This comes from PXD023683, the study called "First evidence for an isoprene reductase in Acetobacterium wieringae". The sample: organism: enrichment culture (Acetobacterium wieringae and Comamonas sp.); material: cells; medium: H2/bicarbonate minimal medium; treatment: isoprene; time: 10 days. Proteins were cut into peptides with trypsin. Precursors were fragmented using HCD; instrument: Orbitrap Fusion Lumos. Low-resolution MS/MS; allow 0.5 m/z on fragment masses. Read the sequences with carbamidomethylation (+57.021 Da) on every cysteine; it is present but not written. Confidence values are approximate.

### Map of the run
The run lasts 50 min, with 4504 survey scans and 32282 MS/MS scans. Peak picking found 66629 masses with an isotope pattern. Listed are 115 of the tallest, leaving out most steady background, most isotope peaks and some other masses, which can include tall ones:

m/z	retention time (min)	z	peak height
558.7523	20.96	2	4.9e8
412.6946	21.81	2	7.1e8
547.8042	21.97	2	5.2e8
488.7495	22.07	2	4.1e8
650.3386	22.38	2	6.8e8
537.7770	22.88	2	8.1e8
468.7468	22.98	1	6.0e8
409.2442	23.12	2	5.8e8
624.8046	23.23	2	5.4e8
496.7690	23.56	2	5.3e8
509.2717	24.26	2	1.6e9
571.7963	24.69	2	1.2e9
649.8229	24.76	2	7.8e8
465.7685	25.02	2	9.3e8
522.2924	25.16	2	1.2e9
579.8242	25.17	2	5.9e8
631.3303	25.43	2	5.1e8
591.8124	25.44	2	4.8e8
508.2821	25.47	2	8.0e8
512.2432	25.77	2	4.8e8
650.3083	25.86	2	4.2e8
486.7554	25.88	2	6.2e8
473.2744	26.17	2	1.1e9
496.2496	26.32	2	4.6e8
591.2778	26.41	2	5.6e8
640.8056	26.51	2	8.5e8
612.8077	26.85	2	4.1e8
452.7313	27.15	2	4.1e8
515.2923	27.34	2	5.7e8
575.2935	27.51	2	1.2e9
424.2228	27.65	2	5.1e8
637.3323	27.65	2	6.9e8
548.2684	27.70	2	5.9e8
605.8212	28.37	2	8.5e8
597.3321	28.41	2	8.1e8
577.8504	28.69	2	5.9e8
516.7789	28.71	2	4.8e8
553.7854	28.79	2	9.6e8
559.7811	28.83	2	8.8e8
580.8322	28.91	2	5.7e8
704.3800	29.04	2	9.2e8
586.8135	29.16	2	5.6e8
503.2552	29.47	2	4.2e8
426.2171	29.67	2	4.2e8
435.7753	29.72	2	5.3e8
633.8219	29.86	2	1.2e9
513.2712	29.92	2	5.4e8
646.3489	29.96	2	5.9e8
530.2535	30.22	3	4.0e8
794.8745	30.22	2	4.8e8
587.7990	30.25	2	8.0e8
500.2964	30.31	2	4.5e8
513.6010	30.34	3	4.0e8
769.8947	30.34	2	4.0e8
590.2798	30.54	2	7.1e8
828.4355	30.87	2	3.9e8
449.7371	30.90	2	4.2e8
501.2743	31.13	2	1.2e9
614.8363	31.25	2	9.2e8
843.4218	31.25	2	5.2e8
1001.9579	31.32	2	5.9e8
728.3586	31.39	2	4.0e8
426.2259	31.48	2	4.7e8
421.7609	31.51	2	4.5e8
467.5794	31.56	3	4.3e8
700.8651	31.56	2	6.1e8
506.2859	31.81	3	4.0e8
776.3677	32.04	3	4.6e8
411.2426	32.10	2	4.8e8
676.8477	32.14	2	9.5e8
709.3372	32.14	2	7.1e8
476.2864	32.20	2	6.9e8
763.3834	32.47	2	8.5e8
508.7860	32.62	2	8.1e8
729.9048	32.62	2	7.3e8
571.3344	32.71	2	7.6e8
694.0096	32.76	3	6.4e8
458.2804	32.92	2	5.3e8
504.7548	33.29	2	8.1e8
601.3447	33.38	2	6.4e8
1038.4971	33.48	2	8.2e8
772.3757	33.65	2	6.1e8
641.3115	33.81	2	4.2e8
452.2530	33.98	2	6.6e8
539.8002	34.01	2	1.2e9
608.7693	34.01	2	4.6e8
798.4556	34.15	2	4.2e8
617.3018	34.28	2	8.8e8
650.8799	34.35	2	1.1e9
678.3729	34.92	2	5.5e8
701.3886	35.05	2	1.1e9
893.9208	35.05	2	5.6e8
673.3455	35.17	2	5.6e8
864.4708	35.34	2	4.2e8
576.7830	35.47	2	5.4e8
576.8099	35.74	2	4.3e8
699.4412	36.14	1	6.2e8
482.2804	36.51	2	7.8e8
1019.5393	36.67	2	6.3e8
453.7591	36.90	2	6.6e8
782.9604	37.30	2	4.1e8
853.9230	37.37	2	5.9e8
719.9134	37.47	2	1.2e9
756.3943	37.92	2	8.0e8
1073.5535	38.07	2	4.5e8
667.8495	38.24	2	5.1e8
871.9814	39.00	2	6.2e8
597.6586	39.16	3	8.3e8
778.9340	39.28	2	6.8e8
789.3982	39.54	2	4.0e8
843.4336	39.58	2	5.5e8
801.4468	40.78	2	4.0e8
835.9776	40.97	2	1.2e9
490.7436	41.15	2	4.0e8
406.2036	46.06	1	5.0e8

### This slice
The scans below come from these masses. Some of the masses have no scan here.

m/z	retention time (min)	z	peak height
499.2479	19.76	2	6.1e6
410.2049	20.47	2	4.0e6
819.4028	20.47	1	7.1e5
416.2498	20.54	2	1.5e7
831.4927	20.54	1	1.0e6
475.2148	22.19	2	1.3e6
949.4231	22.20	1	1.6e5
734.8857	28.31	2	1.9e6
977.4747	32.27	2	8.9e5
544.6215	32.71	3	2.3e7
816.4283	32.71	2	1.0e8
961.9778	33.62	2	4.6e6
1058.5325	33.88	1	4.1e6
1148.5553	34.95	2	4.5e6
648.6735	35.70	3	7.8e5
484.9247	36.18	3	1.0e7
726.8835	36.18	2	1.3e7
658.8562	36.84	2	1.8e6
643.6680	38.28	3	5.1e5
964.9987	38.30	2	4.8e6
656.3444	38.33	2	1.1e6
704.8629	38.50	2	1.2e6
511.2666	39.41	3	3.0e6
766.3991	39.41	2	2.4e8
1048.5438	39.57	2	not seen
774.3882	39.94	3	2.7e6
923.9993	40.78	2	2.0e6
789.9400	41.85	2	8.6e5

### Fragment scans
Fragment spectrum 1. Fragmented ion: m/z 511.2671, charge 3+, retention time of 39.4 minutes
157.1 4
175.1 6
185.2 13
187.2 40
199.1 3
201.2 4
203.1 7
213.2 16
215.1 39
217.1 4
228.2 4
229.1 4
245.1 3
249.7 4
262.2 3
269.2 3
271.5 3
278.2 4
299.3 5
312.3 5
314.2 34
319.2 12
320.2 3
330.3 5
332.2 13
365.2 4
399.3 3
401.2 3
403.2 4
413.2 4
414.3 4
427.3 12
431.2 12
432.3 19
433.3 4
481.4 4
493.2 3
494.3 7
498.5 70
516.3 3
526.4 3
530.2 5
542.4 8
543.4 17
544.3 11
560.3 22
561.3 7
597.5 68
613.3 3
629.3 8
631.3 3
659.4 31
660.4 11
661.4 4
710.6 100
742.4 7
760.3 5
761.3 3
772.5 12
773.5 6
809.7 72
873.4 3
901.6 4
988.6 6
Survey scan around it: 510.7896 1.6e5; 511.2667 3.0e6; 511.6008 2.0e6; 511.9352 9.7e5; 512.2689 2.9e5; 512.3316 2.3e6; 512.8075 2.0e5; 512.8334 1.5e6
ID: SDEVLSELVQLGDK - firm, 99%
Interpreted peaks: [(262.2, "y2"), (319.2, "y3"), (432.3, "y4"), (560.3, "y5"), (659.4, "y6"), (330.3, "y6++"), (772.5, "y7"), (901.6, "y8"), (988.6, "y9"), (203.1, "b2"), (332.2, "b3"), (431.2, "b4"), (631.3, "b6"), (760.3, "b7"), (873.4, "b8"), (245.1, "y2-NH3"), (543.4, "y5-NH3"), (185.2, "b2-H2O"), (413.2, "b4-H2O"), (526.4, "b5-H2O"), (613.3, "b6-H2O"), (175.1, "a2"), (516.3, "a5"), (433.3, "y4 iso1"), (561.3, "y5 iso1"), (660.4, "y6 iso1"), (761.3, "b7 iso1"), (773.5, "y7 iso1")]

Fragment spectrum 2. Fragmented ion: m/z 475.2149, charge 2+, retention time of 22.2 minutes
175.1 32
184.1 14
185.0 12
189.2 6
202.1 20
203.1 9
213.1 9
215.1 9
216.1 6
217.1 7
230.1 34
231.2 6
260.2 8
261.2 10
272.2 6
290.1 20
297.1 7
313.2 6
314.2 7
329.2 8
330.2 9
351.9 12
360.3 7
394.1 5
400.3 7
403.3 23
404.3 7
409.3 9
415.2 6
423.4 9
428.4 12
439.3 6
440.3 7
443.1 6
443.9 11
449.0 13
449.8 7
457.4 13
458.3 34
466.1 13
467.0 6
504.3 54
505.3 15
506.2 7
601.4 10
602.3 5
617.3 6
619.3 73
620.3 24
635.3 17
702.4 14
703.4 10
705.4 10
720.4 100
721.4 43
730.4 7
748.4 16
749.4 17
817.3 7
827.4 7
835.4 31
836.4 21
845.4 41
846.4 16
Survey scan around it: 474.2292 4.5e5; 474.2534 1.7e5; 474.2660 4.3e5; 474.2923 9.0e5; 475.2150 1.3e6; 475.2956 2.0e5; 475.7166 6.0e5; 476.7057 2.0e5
ID: NDTDTLDR - firm, 99%
Interpreted peaks: [(175.1, "y1"), (290.1, "y2"), (403.3, "y3"), (504.3, "y4"), (619.3, "y5"), (720.4, "y6"), (835.4, "y7"), (230.1, "b2"), (272.2, "y2-H2O"), (702.4, "y6-H2O"), (213.1, "b2-NH3"), (313.2, "b3-H2O"), (314.2, "b3-NH3"), (202.1, "a2"), (404.3, "y3 iso1"), (505.3, "y4 iso1"), (620.3, "y5 iso1"), (721.4, "y6 iso1"), (836.4, "y7 iso1")]

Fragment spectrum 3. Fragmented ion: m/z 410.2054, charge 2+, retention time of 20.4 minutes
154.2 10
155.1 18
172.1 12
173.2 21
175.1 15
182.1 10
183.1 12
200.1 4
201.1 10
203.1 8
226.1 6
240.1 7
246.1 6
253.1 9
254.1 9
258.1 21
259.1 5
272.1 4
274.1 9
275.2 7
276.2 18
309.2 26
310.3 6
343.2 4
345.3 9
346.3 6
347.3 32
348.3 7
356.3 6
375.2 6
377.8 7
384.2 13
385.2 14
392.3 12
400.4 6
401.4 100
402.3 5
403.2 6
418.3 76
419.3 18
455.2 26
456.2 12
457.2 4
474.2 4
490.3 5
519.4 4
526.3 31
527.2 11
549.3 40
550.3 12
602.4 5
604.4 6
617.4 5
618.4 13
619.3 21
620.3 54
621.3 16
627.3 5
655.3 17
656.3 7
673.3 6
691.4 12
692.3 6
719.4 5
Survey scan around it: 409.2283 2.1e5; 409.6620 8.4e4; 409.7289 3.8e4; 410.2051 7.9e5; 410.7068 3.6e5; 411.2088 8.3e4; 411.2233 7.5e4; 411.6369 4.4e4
ID: QAAMAAEK - firm, 99%
Interpreted peaks: [(276.2, "y2"), (347.3, "y3"), (418.3, "y4"), (549.3, "y5"), (620.3, "y6"), (691.4, "y7"), (200.1, "b2"), (673.3, "b7"), (258.1, "y2-H2O"), (602.4, "y6-H2O"), (182.1, "b2-H2O"), (183.1, "b2-NH3"), (253.1, "b3-H2O"), (384.2, "b4-H2O"), (385.2, "b4-NH3"), (455.2, "b5-H2O"), (526.3, "b6-H2O"), (655.3, "b7-H2O"), (172.1, "a2"), (401.4, "parent-H2O++"), (419.3, "y4 iso1"), (550.3, "y5 iso1"), (621.3, "y6 iso1"), (692.3, "y7 iso1")]

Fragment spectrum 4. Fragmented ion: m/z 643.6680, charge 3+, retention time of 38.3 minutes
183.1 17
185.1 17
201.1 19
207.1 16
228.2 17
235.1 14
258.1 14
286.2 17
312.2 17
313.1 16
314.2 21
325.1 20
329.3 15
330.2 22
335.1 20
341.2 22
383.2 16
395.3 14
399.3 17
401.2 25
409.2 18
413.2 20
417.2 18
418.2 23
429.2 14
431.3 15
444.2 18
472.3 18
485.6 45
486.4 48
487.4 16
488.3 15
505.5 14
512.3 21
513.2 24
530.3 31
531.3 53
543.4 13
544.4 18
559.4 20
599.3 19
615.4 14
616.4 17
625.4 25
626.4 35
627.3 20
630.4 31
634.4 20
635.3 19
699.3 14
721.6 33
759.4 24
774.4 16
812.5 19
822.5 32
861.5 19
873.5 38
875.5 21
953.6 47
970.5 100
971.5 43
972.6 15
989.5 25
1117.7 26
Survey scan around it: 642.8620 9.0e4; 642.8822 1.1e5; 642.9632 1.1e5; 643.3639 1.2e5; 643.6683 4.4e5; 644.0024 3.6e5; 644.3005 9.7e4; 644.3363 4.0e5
ID: VTGVMPGGLFPNEVINER - firm, 99%
Interpreted peaks: [(418.2, "y3"), (531.3, "y4"), (630.4, "y5"), (759.4, "y6"), (873.5, "y7"), (970.5, "y8"), (1117.7, "y9"), (559.4, "y9++"), (721.6, "y13++"), (201.1, "b2"), (258.1, "b3"), (699.3, "b8"), (812.5, "b9"), (286.2, "y2-H2O"), (401.2, "y3-NH3"), (329.3, "a4"), (971.5, "y8 iso1")]

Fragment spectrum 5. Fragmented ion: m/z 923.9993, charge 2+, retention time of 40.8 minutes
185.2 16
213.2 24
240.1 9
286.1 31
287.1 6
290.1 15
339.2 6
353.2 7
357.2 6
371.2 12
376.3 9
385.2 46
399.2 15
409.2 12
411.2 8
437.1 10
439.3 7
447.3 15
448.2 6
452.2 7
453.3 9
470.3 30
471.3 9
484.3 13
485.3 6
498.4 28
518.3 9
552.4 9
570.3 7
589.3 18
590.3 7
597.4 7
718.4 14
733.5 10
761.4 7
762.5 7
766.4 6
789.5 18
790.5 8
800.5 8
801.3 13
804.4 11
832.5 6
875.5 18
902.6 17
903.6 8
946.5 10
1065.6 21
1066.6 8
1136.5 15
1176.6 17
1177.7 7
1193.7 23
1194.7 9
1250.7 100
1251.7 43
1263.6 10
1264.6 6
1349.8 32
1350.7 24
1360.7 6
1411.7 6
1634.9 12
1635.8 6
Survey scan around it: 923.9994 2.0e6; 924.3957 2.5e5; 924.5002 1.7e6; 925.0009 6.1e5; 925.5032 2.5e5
ID: VLGDLVGGAYLAEAAAAASK - firm, 99%
Interpreted peaks: [(376.3, "y4"), (447.3, "y5"), (518.3, "y6"), (589.3, "y7"), (718.4, "y8"), (789.5, "y9"), (902.6, "y10"), (1065.6, "y11"), (1136.5, "y12"), (1193.7, "y13"), (1250.7, "y14"), (1349.8, "y15"), (1634.9, "y18"), (213.2, "b2"), (385.2, "b4"), (498.4, "b5"), (597.4, "b6"), (1176.6, "y13-NH3"), (185.2, "a2"), (357.2, "a4"), (470.3, "a5"), (448.2, "y5 iso1"), (590.3, "y7 iso1"), (790.5, "y9 iso1"), (903.6, "y10 iso1"), (1066.6, "y11 iso1"), (1177.7, "y13-NH3 iso1"), (1194.7, "y13 iso1"), (1251.7, "y14 iso1"), (1350.7, "y15 iso1"), (1635.8, "y18 iso1")]

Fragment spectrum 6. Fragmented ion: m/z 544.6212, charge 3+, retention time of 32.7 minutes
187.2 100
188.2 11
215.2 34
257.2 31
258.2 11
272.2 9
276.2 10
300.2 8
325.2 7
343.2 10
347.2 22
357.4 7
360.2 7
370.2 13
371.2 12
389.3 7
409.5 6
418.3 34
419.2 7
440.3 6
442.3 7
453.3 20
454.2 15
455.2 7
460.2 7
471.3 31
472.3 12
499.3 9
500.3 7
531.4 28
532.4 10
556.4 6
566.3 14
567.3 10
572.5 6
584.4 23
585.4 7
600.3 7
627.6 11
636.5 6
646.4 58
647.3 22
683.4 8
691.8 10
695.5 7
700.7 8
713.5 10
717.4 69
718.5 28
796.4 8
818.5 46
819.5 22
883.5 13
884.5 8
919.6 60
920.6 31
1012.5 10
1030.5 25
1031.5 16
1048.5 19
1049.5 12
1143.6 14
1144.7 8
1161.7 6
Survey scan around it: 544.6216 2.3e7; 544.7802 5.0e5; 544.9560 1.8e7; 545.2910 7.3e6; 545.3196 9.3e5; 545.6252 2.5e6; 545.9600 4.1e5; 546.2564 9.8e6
ID: TLGAQIETTADIAAEK - firm, 99%
Interpreted peaks: [(276.2, "y2"), (347.2, "y3"), (418.3, "y4"), (531.4, "y5"), (646.4, "y6"), (717.4, "y7"), (818.5, "y8"), (919.6, "y9"), (460.2, "y9++"), (1048.5, "y10"), (1161.7, "y11"), (215.2, "b2"), (272.2, "b3"), (343.2, "b4"), (471.3, "b5"), (584.4, "b6"), (713.5, "b7"), (1030.5, "y10-H2O"), (1143.6, "y11-H2O"), (572.5, "y11-H2O++"), (636.5, "y12-H2O++"), (325.2, "b4-H2O"), (453.3, "b5-H2O"), (566.3, "b6-H2O"), (695.5, "b7-H2O"), (796.4, "b8-H2O"), (187.2, "a2"), (556.4, "a6"), (419.2, "y4 iso1"), (472.3, "b5 iso1"), (532.4, "y5 iso1"), (585.4, "b6 iso1"), (647.3, "y6 iso1"), (718.5, "y7 iso1"), (819.5, "y8 iso1"), (920.6, "y9 iso1"), (1031.5, "y10-H2O iso1"), (1049.5, "y10 iso1")]

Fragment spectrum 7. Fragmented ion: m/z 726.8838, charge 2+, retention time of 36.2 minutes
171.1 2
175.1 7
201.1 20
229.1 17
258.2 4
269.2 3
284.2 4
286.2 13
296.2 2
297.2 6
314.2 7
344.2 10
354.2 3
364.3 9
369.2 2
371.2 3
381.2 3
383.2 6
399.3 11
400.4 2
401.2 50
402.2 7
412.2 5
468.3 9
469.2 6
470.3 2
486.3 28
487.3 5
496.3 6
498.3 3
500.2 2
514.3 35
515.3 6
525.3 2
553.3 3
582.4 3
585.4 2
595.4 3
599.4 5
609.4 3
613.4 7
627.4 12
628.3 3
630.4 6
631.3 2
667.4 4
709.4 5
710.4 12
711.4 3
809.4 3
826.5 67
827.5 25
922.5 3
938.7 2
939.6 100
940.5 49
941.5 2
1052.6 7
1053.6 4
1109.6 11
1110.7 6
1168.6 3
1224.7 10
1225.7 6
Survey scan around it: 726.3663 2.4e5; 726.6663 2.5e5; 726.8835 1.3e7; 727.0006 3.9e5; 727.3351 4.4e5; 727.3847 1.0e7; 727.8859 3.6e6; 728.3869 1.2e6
ID: DLDGIIVPGGFGHR - firm, 99%
Interpreted peaks: [(175.1, "y1"), (369.2, "y3"), (630.4, "y6"), (364.3, "y7++"), (826.5, "y8"), (939.6, "y9"), (1052.6, "y10"), (1109.6, "y11"), (1224.7, "y12"), (229.1, "b2"), (344.2, "b3"), (401.2, "b4"), (514.3, "b5"), (627.4, "b6"), (498.3, "y4-H2O"), (613.4, "y6-NH3"), (710.4, "y7-NH3"), (809.4, "y8-NH3"), (922.5, "y9-NH3"), (383.2, "b4-H2O"), (496.3, "b5-H2O"), (609.4, "b6-H2O"), (201.1, "a2"), (486.3, "a5"), (599.4, "a6"), (402.2, "b4 iso1"), (515.3, "b5 iso1"), (628.3, "b6 iso1"), (631.3, "y6 iso1"), (711.4, "y7-NH3 iso1"), (827.5, "y8 iso1"), (940.5, "y9 iso1"), (1053.6, "y10 iso1"), (1110.7, "y11 iso1"), (1225.7, "y12 iso1")]

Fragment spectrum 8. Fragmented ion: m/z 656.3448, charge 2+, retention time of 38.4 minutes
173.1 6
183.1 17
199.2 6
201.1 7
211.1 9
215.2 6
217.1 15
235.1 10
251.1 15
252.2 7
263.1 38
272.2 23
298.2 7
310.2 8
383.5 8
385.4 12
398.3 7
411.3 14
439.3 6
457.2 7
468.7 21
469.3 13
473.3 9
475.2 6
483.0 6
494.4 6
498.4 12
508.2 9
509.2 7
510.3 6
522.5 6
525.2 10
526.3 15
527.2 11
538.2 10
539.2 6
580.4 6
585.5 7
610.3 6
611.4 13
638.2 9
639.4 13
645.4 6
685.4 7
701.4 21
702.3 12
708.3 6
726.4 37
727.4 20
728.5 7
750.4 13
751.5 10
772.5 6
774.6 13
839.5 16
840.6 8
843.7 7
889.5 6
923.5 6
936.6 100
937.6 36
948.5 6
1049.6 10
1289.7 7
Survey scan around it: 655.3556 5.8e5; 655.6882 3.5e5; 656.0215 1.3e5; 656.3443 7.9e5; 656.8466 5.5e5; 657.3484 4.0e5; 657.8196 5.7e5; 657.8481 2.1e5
ID: FDIPISIDTYK - firm, 99%
Interpreted peaks: [(310.2, "y2"), (411.3, "y3"), (526.3, "y4"), (639.4, "y5"), (726.4, "y6"), (839.5, "y7"), (936.6, "y8"), (468.7, "y8++"), (1049.6, "y9"), (263.1, "b2"), (473.3, "b4"), (508.2, "y4-H2O"), (708.3, "y6-H2O"), (235.1, "a2"), (645.4, "a6"), (727.4, "y6 iso1"), (840.6, "y7 iso1"), (937.6, "y8 iso1")]

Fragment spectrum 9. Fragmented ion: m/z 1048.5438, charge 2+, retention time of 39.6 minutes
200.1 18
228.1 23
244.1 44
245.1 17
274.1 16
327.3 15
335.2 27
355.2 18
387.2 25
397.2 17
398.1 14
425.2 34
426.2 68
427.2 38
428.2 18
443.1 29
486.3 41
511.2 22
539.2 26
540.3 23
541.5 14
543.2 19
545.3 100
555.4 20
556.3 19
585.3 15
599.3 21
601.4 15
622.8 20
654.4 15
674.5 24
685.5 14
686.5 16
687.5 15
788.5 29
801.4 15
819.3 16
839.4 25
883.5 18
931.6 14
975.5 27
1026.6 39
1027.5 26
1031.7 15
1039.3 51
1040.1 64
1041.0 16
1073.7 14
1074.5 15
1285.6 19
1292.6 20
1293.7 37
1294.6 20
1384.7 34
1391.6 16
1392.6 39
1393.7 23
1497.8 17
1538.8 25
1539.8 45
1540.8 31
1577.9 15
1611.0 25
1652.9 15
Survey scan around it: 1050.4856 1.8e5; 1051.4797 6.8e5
ID: SDALVIIVSEETGQVSYASK - good, 90%
Interpreted peaks: [(555.4, "y5"), (654.4, "y6"), (839.4, "y8"), (1285.6, "y12"), (1384.7, "y13"), (1497.8, "y14"), (274.1, "b3"), (387.2, "b4"), (486.3, "b5"), (599.3, "b6"), (1611.0, "y15 or b16-H2O"), (1039.3, "parent-H2O++")]

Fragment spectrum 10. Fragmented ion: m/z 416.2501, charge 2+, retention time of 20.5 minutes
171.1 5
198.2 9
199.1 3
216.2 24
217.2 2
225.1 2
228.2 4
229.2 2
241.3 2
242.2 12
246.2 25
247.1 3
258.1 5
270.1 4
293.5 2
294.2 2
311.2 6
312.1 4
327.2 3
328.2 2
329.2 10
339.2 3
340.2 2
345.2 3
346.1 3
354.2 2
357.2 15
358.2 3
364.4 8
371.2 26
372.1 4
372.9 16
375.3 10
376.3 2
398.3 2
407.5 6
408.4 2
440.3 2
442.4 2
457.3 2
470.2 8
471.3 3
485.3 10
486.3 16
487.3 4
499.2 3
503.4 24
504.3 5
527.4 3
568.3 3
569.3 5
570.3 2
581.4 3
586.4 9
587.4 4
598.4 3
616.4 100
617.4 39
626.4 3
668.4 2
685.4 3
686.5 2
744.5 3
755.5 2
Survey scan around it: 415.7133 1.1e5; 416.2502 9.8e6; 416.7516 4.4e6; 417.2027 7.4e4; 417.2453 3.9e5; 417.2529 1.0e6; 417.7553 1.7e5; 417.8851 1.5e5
ID: SKIQEVK - good, 90%
Interpreted peaks: [(246.2, "y2"), (375.3, "y3"), (503.4, "y4"), (616.4, "y5"), (744.5, "y6"), (372.9, "y6++"), (216.2, "b2"), (329.2, "b3"), (457.3, "b4"), (586.4, "b5"), (685.4, "b6"), (228.2, "y2-H2O"), (357.2, "y3-H2O"), (485.3, "y4-H2O"), (486.3, "y4-NH3"), (598.4, "y5-H2O"), (198.2, "b2-H2O"), (311.2, "b3-H2O"), (440.3, "b4-NH3"), (568.3, "b5-H2O"), (569.3, "b5-NH3"), (668.4, "b6-NH3"), (376.3, "y3 iso1"), (487.3, "y4-NH3 iso1"), (504.3, "y4 iso1"), (570.3, "b5-NH3 iso1"), (587.4, "b5 iso1"), (617.4, "y5 iso1")]

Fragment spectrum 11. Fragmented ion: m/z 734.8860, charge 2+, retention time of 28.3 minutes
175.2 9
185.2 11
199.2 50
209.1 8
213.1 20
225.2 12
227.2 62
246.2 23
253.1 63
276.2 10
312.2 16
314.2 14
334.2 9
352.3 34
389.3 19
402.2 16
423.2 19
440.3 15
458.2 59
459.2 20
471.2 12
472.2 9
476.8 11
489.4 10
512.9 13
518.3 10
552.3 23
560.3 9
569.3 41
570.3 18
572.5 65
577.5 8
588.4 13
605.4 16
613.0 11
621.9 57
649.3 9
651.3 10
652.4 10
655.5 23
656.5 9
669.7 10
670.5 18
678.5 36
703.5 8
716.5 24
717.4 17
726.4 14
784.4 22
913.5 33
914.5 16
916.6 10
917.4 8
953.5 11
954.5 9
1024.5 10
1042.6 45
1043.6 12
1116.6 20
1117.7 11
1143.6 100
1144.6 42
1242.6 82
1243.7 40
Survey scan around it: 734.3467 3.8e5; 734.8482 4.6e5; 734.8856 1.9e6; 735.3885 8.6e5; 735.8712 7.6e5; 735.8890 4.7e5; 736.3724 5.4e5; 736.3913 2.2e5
ID: ILVTEEEHEITR - firm, 99%
Interpreted peaks: [(175.2, "y1"), (276.2, "y2"), (389.3, "y3"), (518.3, "y4"), (655.5, "y5"), (784.4, "y6"), (913.5, "y7"), (1042.6, "y8"), (1143.6, "y9"), (572.5, "y9++"), (1242.6, "y10"), (621.9, "y10++"), (678.5, "y11++"), (227.2, "b2"), (1024.5, "y8-H2O"), (209.1, "b2-H2O"), (199.2, "a2"), (656.5, "y5 iso1"), (914.5, "y7 iso1"), (1043.6, "y8 iso1"), (1144.6, "y9 iso1"), (1243.7, "y10 iso1")]

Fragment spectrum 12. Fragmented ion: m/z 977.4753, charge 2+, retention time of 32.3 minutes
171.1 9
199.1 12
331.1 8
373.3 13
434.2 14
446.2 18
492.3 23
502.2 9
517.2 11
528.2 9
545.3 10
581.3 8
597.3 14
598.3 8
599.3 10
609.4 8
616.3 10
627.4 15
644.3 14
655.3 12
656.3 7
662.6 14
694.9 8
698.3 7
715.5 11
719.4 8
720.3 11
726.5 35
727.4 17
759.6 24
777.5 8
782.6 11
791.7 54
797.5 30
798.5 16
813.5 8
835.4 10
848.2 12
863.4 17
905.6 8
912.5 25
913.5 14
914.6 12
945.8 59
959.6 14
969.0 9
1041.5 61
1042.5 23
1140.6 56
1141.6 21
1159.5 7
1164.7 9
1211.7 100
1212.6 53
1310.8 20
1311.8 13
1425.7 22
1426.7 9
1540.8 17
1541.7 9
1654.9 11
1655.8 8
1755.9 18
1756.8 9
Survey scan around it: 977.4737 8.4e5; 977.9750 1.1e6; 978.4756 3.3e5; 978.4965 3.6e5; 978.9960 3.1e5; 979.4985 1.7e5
ID: VVTNDDVAVEDSLYTTGR - firm, 99%
Interpreted peaks: [(434.2, "y4"), (597.3, "y5"), (912.5, "y8"), (1041.5, "y9"), (1140.6, "y10"), (1211.7, "y11"), (1310.8, "y12"), (1425.7, "y13"), (1540.8, "y14"), (1654.9, "y15"), (1755.9, "y16"), (199.1, "b2"), (644.3, "b6"), (913.5, "b9"), (627.4, "b6-NH3"), (171.1, "a2"), (616.3, "a6"), (715.5, "a7"), (797.5, "y7 or b8-NH3"), (1141.6, "y10 iso1"), (1212.6, "y11 iso1"), (1311.8, "y12 iso1"), (1426.7, "y13 iso1"), (1541.7, "y14 iso1"), (1655.8, "y15 iso1"), (1756.8, "y16 iso1")]

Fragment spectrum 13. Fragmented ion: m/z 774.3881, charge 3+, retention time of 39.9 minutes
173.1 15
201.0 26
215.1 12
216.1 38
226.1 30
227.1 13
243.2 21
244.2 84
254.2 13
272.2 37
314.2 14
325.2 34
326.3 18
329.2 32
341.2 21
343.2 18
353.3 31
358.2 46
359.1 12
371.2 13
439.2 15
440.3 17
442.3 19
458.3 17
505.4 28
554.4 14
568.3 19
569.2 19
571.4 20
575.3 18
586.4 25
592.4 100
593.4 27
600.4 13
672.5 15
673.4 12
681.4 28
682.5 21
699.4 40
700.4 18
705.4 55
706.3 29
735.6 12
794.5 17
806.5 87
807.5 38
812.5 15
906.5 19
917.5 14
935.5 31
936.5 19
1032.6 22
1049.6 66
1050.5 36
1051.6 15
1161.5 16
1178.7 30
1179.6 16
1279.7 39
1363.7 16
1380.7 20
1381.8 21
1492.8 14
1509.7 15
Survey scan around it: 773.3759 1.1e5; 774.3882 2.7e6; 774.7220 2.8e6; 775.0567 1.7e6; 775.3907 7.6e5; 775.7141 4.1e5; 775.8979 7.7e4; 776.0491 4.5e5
ID: EAAVSQILETTENETLSFNPK - firm, 99%
Interpreted peaks: [(244.2, "y2"), (358.2, "y3"), (505.4, "y4"), (592.4, "y5"), (705.4, "y6"), (806.5, "y7"), (935.5, "y8"), (1049.6, "y9"), (1178.7, "y10"), (1279.7, "y11"), (1380.7, "y12"), (1509.7, "y13"), (201.0, "b2"), (272.2, "b3"), (371.2, "b4"), (458.3, "b5"), (586.4, "b6"), (699.4, "b7"), (812.5, "b8"), (226.1, "y2-H2O"), (341.2, "y3-NH3"), (575.3, "y5-NH3"), (917.5, "y8-H2O"), (1032.6, "y9-NH3"), (1363.7, "y12-NH3"), (254.2, "b3-H2O"), (440.3, "b5-H2O"), (568.3, "b6-H2O"), (681.4, "b7-H2O"), (794.5, "b8-H2O"), (173.1, "a2"), (353.3, "b4-H2O or y6++"), (359.1, "y3 iso1"), (593.4, "y5 iso1"), (700.4, "b7 iso1"), (706.3, "y6 iso1"), (807.5, "y7 iso1"), (936.5, "y8 iso1"), (1050.5, "y9 iso1"), (1179.6, "y10 iso1"), (1381.8, "y12 iso1")]

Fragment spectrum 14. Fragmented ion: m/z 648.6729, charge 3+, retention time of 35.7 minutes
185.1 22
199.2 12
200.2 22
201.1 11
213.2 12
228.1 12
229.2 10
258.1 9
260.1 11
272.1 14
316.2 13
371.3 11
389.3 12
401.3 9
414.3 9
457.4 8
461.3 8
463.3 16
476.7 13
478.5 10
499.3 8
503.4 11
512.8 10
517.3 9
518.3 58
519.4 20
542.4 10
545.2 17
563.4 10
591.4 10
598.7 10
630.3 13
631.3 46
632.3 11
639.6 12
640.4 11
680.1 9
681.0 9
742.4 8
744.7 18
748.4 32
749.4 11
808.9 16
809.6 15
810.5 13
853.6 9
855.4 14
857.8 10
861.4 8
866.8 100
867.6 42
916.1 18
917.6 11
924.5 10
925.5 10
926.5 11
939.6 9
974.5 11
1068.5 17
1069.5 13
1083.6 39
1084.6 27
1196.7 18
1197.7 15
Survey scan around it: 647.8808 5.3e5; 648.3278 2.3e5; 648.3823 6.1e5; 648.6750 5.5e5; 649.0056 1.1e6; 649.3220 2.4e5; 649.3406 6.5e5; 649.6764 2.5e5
ID: LVDEERIPMIVMGTQGR - firm, 99%
Interpreted peaks: [(461.3, "y4"), (518.3, "y5"), (748.4, "y7"), (545.2, "y10++"), (680.1, "y12++"), (744.7, "y13++"), (866.8, "y15++"), (916.1, "y16++"), (213.2, "b2"), (1083.6, "b9"), (542.4, "b9++"), (1196.7, "b10"), (631.3, "y6-H2O"), (639.6, "b11-H2O++"), (185.1, "a2"), (742.4, "b6 or b13++"), (519.4, "y5 iso1"), (632.3, "y6-H2O iso1"), (749.4, "y7 iso1"), (1084.6, "b9 iso1"), (1197.7, "b10 iso1")]

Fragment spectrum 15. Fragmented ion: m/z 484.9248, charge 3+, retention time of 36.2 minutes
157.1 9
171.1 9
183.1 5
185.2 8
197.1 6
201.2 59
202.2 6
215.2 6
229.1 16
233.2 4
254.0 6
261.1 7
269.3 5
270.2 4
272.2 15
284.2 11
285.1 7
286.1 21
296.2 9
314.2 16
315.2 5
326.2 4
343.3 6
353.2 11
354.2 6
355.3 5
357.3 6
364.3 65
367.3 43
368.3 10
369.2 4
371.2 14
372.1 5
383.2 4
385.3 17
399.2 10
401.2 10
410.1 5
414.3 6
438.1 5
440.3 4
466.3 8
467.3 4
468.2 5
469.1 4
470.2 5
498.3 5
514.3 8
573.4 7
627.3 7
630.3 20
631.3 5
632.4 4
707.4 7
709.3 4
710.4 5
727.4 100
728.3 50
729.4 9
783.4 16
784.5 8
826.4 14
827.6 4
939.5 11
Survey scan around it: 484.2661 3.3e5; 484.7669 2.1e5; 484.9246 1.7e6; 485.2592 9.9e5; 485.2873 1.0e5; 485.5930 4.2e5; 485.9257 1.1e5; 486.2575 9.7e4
The same neutral mass as scan 7, in a different charge state and at about the same time. Shared peaks include that scan's b2, b4, b5, b6, y6, y7++, y8 and y9.
ID: DLDGIIVPGGFGHR - firm, 99%
Interpreted peaks: [(573.4, "y5"), (630.3, "y6"), (727.4, "y7"), (364.3, "y7++"), (826.4, "y8"), (939.5, "y9"), (229.1, "b2"), (401.2, "b4"), (514.3, "b5"), (627.3, "b6"), (498.3, "y4-H2O"), (710.4, "y7-NH3"), (326.2, "b3-H2O"), (383.2, "b4-H2O"), (201.2, "a2"), (157.1, "y1-H2O or y2++"), (314.2, "y9+++ or b6++"), (631.3, "y6 iso1"), (728.3, "y7 iso1"), (827.6, "y8 iso1")]

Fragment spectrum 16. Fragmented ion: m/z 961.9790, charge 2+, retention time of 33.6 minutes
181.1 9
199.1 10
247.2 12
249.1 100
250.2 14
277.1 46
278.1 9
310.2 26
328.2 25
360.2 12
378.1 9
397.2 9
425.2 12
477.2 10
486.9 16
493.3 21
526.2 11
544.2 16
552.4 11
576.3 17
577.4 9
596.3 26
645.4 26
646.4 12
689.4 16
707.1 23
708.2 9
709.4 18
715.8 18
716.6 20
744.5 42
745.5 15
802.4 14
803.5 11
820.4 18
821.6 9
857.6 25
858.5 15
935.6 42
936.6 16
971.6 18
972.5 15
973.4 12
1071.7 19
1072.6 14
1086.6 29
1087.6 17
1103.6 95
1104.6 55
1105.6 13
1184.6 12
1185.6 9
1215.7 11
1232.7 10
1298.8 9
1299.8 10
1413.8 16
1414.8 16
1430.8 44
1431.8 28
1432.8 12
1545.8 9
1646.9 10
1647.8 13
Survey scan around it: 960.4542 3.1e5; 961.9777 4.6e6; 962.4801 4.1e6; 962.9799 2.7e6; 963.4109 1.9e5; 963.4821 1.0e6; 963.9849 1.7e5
ID: YITDPTEPAPEIHVINN - firm, 99%
Interpreted peaks: [(247.2, "y2"), (596.3, "y5"), (709.4, "y6"), (935.6, "y8"), (1103.6, "y10"), (552.4, "y10++"), (1232.7, "y11"), (1430.8, "y13"), (715.8, "y13++"), (1545.8, "y14"), (1646.9, "y15"), (277.1, "b2"), (378.1, "b3"), (493.3, "b4"), (820.4, "b7"), (1086.6, "y10-NH3"), (1413.8, "y13-NH3"), (802.4, "b7-H2O"), (249.1, "a2"), (360.2, "y3 or b3-H2O"), (821.6, "b7 iso1"), (936.6, "y8 iso1"), (1087.6, "y10-NH3 iso1"), (1104.6, "y10 iso1"), (1414.8, "y13-NH3 iso1"), (1431.8, "y13 iso1"), (1647.8, "y15 iso1")]

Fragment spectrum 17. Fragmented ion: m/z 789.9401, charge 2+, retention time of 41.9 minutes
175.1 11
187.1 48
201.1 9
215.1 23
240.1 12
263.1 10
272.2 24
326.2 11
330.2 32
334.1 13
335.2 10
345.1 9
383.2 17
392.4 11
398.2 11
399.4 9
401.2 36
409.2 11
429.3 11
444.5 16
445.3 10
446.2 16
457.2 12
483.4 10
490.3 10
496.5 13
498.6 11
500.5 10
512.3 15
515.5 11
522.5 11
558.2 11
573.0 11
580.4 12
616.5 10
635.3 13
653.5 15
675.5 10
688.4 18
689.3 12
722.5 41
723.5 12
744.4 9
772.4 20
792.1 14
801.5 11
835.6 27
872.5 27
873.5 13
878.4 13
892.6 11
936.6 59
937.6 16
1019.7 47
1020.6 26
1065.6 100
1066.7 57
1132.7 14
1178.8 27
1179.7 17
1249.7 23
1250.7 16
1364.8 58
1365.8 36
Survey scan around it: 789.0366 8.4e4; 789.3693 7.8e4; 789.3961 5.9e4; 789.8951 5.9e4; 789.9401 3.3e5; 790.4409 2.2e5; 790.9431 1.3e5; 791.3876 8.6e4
ID: TIDAIETISILYAR - firm, 99%
Interpreted peaks: [(175.1, "y1"), (409.2, "y3"), (635.3, "y5"), (722.5, "y6"), (835.6, "y7"), (936.6, "y8"), (1065.6, "y9"), (1178.8, "y10"), (1249.7, "y11"), (1364.8, "y12"), (215.1, "b2"), (330.2, "b3"), (401.2, "b4"), (744.4, "b7"), (383.2, "b4-H2O"), (187.1, "a2"), (723.5, "y6 iso1"), (937.6, "y8 iso1"), (1066.7, "y9 iso1"), (1179.7, "y10 iso1"), (1250.7, "y11 iso1"), (1365.8, "y12 iso1")]

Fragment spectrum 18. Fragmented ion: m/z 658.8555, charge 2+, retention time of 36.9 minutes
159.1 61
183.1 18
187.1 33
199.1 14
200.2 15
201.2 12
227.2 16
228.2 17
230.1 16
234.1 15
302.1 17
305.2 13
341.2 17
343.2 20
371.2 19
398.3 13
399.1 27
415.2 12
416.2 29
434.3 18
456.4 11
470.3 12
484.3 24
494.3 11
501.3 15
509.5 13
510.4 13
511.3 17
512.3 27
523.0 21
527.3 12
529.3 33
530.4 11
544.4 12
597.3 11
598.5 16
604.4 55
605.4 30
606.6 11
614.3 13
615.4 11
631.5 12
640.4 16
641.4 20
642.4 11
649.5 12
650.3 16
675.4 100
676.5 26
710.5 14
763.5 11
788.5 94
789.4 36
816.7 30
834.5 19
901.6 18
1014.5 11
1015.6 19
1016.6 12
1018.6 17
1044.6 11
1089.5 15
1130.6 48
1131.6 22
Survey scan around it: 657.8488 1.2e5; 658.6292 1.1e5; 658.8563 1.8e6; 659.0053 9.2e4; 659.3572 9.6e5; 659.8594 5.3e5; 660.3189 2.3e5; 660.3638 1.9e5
ID: SVDNLLAGIEASK - firm, 99%
Interpreted peaks: [(234.1, "y2"), (305.2, "y3"), (434.3, "y4"), (604.4, "y6"), (675.4, "y7"), (788.5, "y8"), (901.6, "y9"), (1015.6, "y10"), (1130.6, "y11"), (187.1, "b2"), (302.1, "b3"), (416.2, "b4"), (529.3, "b5"), (398.3, "b4-H2O"), (399.1, "b4-NH3"), (511.3, "b5-H2O"), (512.3, "b5-NH3"), (159.1, "a2"), (501.3, "a5"), (614.3, "a6"), (530.4, "b5 iso1"), (676.5, "y7 iso1"), (789.4, "y8 iso1"), (1016.6, "y10 iso1"), (1131.6, "y11 iso1")]

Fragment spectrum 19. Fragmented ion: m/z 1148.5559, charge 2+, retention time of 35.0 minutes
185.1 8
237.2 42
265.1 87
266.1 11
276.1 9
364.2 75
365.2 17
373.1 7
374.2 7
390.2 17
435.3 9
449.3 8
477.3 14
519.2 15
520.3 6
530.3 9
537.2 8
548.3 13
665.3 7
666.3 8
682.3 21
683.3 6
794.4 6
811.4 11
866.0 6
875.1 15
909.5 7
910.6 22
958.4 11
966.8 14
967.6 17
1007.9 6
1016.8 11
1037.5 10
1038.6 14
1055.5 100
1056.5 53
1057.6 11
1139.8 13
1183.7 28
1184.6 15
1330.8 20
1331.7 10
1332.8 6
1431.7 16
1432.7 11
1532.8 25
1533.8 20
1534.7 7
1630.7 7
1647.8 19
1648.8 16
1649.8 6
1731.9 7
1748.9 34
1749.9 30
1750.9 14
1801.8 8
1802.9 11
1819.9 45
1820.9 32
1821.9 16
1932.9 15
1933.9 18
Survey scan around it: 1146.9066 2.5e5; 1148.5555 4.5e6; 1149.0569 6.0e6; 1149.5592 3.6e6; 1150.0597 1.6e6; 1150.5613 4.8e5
ID: TYVIATDTTFKPFEYENEK - firm, 99%
Interpreted peaks: [(276.1, "y2"), (390.2, "y3"), (519.2, "y4"), (682.3, "y5"), (811.4, "y6"), (958.4, "y7"), (1055.5, "y8"), (1183.7, "y9"), (1330.8, "y10"), (666.3, "y10++"), (1431.7, "y11"), (1532.8, "y12"), (1647.8, "y13"), (1748.9, "y14"), (875.1, "y14++"), (1819.9, "y15"), (910.6, "y15++"), (1932.9, "y16"), (1016.8, "y17++"), (265.1, "b2"), (364.2, "b3"), (477.3, "b4"), (548.3, "b5"), (373.1, "y3-NH3"), (665.3, "y5-NH3"), (794.4, "y6-NH3"), (1037.5, "y8-H2O"), (1038.6, "y8-NH3"), (1630.7, "y13-NH3"), (1731.9, "y14-NH3"), (866.0, "y14-H2O++"), (1801.8, "y15-H2O"), (1802.9, "y15-NH3"), (530.3, "b5-H2O"), (237.2, "a2"), (449.3, "a4"), (1139.8, "parent-H2O++"), (365.2, "b3 iso1"), (683.3, "y5 iso1"), (1056.5, "y8 iso1"), (1184.6, "y9 iso1"), (1331.7, "y10 iso1"), (1432.7, "y11 iso1"), (1533.8, "y12 iso1"), (1648.8, "y13 iso1"), (1749.9, "y14 iso1"), (1820.9, "y15 iso1"), (1933.9, "y16 iso1")]

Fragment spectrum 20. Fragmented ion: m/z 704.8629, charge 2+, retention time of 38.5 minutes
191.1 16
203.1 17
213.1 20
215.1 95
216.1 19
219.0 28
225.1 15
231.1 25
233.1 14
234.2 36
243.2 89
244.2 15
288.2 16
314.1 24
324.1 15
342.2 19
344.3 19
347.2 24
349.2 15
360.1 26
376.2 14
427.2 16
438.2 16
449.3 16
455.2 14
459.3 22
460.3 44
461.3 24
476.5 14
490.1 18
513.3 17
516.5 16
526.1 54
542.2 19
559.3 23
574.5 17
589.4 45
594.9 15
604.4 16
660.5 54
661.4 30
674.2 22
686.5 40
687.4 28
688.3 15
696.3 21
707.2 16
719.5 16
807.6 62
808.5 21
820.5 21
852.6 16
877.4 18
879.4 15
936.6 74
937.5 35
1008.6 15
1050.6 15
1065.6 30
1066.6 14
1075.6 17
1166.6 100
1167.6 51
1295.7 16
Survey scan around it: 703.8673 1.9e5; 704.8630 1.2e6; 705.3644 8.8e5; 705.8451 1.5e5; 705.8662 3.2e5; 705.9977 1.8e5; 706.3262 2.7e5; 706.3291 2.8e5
ID: LETEEFAELLSK - firm, 99%
Interpreted peaks: [(234.2, "y2"), (347.2, "y3"), (460.3, "y4"), (589.4, "y5"), (660.5, "y6"), (807.6, "y7"), (936.6, "y8"), (1065.6, "y9"), (1166.6, "y10"), (1295.7, "y11"), (243.2, "b2"), (344.3, "b3"), (820.5, "b7"), (225.1, "b2-H2O"), (455.2, "b4-H2O"), (215.1, "a2"), (661.4, "y6 iso1"), (808.5, "y7 iso1"), (937.5, "y8 iso1"), (1066.6, "y9 iso1"), (1167.6, "y10 iso1")]

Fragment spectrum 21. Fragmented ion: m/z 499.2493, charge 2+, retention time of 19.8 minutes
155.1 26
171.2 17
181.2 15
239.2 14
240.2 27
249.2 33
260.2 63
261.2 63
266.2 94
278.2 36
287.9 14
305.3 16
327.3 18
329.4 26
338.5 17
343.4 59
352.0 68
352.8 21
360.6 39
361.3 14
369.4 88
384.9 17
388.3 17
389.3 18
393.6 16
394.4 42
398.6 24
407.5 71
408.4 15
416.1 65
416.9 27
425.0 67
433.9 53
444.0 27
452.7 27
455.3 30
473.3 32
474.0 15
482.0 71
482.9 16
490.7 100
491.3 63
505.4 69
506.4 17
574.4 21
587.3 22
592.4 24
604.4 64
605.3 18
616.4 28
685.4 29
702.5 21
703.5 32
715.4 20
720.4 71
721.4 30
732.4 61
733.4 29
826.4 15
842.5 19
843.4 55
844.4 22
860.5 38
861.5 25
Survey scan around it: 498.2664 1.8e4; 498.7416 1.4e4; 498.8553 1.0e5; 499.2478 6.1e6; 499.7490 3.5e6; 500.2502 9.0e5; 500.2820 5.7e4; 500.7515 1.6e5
ID: HQKPTQQM - firm, 99%
Interpreted peaks: [(278.2, "y2"), (604.4, "y5"), (732.4, "y6"), (860.5, "y7"), (266.2, "b2"), (394.4, "b3"), (491.3, "b4"), (592.4, "b5"), (720.4, "b6"), (260.2, "y2-H2O"), (388.3, "y3-H2O"), (587.3, "y5-NH3"), (715.4, "y6-NH3"), (842.5, "y7-H2O"), (249.2, "b2-NH3"), (473.3, "b4-H2O"), (574.4, "b5-H2O"), (702.5, "b6-H2O"), (490.7, "parent-H2O++"), (605.3, "y5 iso1"), (721.4, "b6 iso1"), (733.4, "y6 iso1"), (861.5, "y7 iso1")]

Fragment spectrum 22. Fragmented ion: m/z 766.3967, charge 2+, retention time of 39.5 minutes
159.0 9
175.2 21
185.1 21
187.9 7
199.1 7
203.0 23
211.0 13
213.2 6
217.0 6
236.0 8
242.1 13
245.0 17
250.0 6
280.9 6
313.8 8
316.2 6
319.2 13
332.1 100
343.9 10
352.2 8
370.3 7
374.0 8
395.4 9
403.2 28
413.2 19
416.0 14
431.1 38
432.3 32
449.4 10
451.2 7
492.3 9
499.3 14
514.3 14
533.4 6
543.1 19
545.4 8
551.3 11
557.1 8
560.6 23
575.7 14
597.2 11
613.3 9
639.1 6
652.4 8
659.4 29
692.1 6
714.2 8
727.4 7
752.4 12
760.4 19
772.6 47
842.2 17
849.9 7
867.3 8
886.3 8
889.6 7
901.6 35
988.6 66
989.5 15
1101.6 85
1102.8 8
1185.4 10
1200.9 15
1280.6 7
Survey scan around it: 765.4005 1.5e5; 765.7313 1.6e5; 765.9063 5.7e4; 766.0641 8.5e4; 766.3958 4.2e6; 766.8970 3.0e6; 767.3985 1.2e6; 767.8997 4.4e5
Same neutral mass as scan 1, at another charge and at about the same time. The peaks in common include that scan's b3, b4, b7, y3, y6, y7, y8 and y9.
ID: SDEVLSELVQLGDK - firm, 99%
Interpreted peaks: [(319.2, "y3"), (659.4, "y6"), (772.6, "y7"), (901.6, "y8"), (451.2, "y8++"), (988.6, "y9"), (1101.6, "y10"), (551.3, "y10++"), (1200.9, "y11"), (203.0, "b2"), (332.1, "b3"), (431.1, "b4"), (760.4, "b7"), (185.1, "b2-H2O"), (413.2, "b4-H2O"), (613.3, "b6-H2O"), (175.2, "a2"), (403.2, "a4"), (989.5, "y9 iso1"), (1102.8, "y10 iso1")]

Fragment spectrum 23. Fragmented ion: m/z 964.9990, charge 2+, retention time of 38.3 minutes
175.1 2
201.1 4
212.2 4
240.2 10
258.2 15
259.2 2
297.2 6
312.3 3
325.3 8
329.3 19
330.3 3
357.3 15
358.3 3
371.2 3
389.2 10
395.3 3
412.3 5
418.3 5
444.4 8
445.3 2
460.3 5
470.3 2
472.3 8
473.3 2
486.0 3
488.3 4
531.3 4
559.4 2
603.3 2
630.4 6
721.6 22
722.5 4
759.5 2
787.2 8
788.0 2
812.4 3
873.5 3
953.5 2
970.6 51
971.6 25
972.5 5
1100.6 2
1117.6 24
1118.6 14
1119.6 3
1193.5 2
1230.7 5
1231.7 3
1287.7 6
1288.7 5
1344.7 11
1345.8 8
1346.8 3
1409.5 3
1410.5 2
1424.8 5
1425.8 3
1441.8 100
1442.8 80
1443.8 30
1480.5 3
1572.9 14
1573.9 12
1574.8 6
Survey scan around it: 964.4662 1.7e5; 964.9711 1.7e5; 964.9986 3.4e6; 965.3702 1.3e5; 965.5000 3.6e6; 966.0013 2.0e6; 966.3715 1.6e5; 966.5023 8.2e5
The same neutral mass as scan 4, in a different charge state and at about the same time. Shared peaks include that scan's y4, y5, y6, y7, y8, y9, y9++ and y13++.
ID: VTGVMPGGLFPNEVINER - firm, 99%
Interpreted peaks: [(175.1, "y1"), (418.3, "y3"), (531.3, "y4"), (630.4, "y5"), (759.5, "y6"), (873.5, "y7"), (970.6, "y8"), (1117.6, "y9"), (559.4, "y9++"), (1230.7, "y10"), (1287.7, "y11"), (1344.7, "y12"), (1441.8, "y13"), (721.6, "y13++"), (1572.9, "y14"), (787.2, "y14++"), (201.1, "b2"), (258.2, "b3"), (357.3, "b4"), (488.3, "b5"), (812.4, "b9"), (953.5, "y8-NH3"), (1100.6, "y9-NH3"), (1424.8, "y13-NH3"), (240.2, "b3-H2O"), (470.3, "b5-H2O"), (329.3, "a4"), (460.3, "a5"), (358.3, "b4 iso1"), (971.6, "y8 iso1"), (1118.6, "y9 iso1"), (1231.7, "y10 iso1"), (1288.7, "y11 iso1"), (1345.8, "y12 iso1"), (1425.8, "y13-NH3 iso1"), (1442.8, "y13 iso1"), (1573.9, "y14 iso1")]

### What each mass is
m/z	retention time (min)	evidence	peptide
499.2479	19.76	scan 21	HQKPTQQM
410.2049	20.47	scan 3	QAAMAAEK
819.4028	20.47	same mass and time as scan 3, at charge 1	QAAMAAEK
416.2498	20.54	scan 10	SKIQEVK
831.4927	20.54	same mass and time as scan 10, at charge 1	SKIQEVK
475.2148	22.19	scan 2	NDTDTLDR
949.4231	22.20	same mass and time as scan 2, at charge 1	NDTDTLDR
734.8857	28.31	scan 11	ILVTEEEHEITR
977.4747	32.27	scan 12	VVTNDDVAVEDSLYTTGR
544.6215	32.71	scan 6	TLGAQIETTADIAAEK
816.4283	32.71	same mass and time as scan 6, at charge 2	TLGAQIETTADIAAEK
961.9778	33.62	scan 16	YITDPTEPAPEIHVINN
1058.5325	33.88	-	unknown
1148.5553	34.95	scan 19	TYVIATDTTFKPFEYENEK
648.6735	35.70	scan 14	LVDEERIPMIVMGTQGR
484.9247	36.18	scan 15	DLDGIIVPGGFGHR
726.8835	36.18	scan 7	DLDGIIVPGGFGHR
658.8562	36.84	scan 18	SVDNLLAGIEASK
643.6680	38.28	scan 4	VTGVMPGGLFPNEVINER
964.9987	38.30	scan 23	VTGVMPGGLFPNEVINER
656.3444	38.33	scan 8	FDIPISIDTYK
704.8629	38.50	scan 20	LETEEFAELLSK
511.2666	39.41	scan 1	SDEVLSELVQLGDK
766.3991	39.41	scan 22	SDEVLSELVQLGDK
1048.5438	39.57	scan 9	SDALVIIVSEETGQVSYASK
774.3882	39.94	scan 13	EAAVSQILETTENETLSFNPK
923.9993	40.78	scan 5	VLGDLVGGAYLAEAAAAASK
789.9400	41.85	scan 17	TIDAIETISILYAR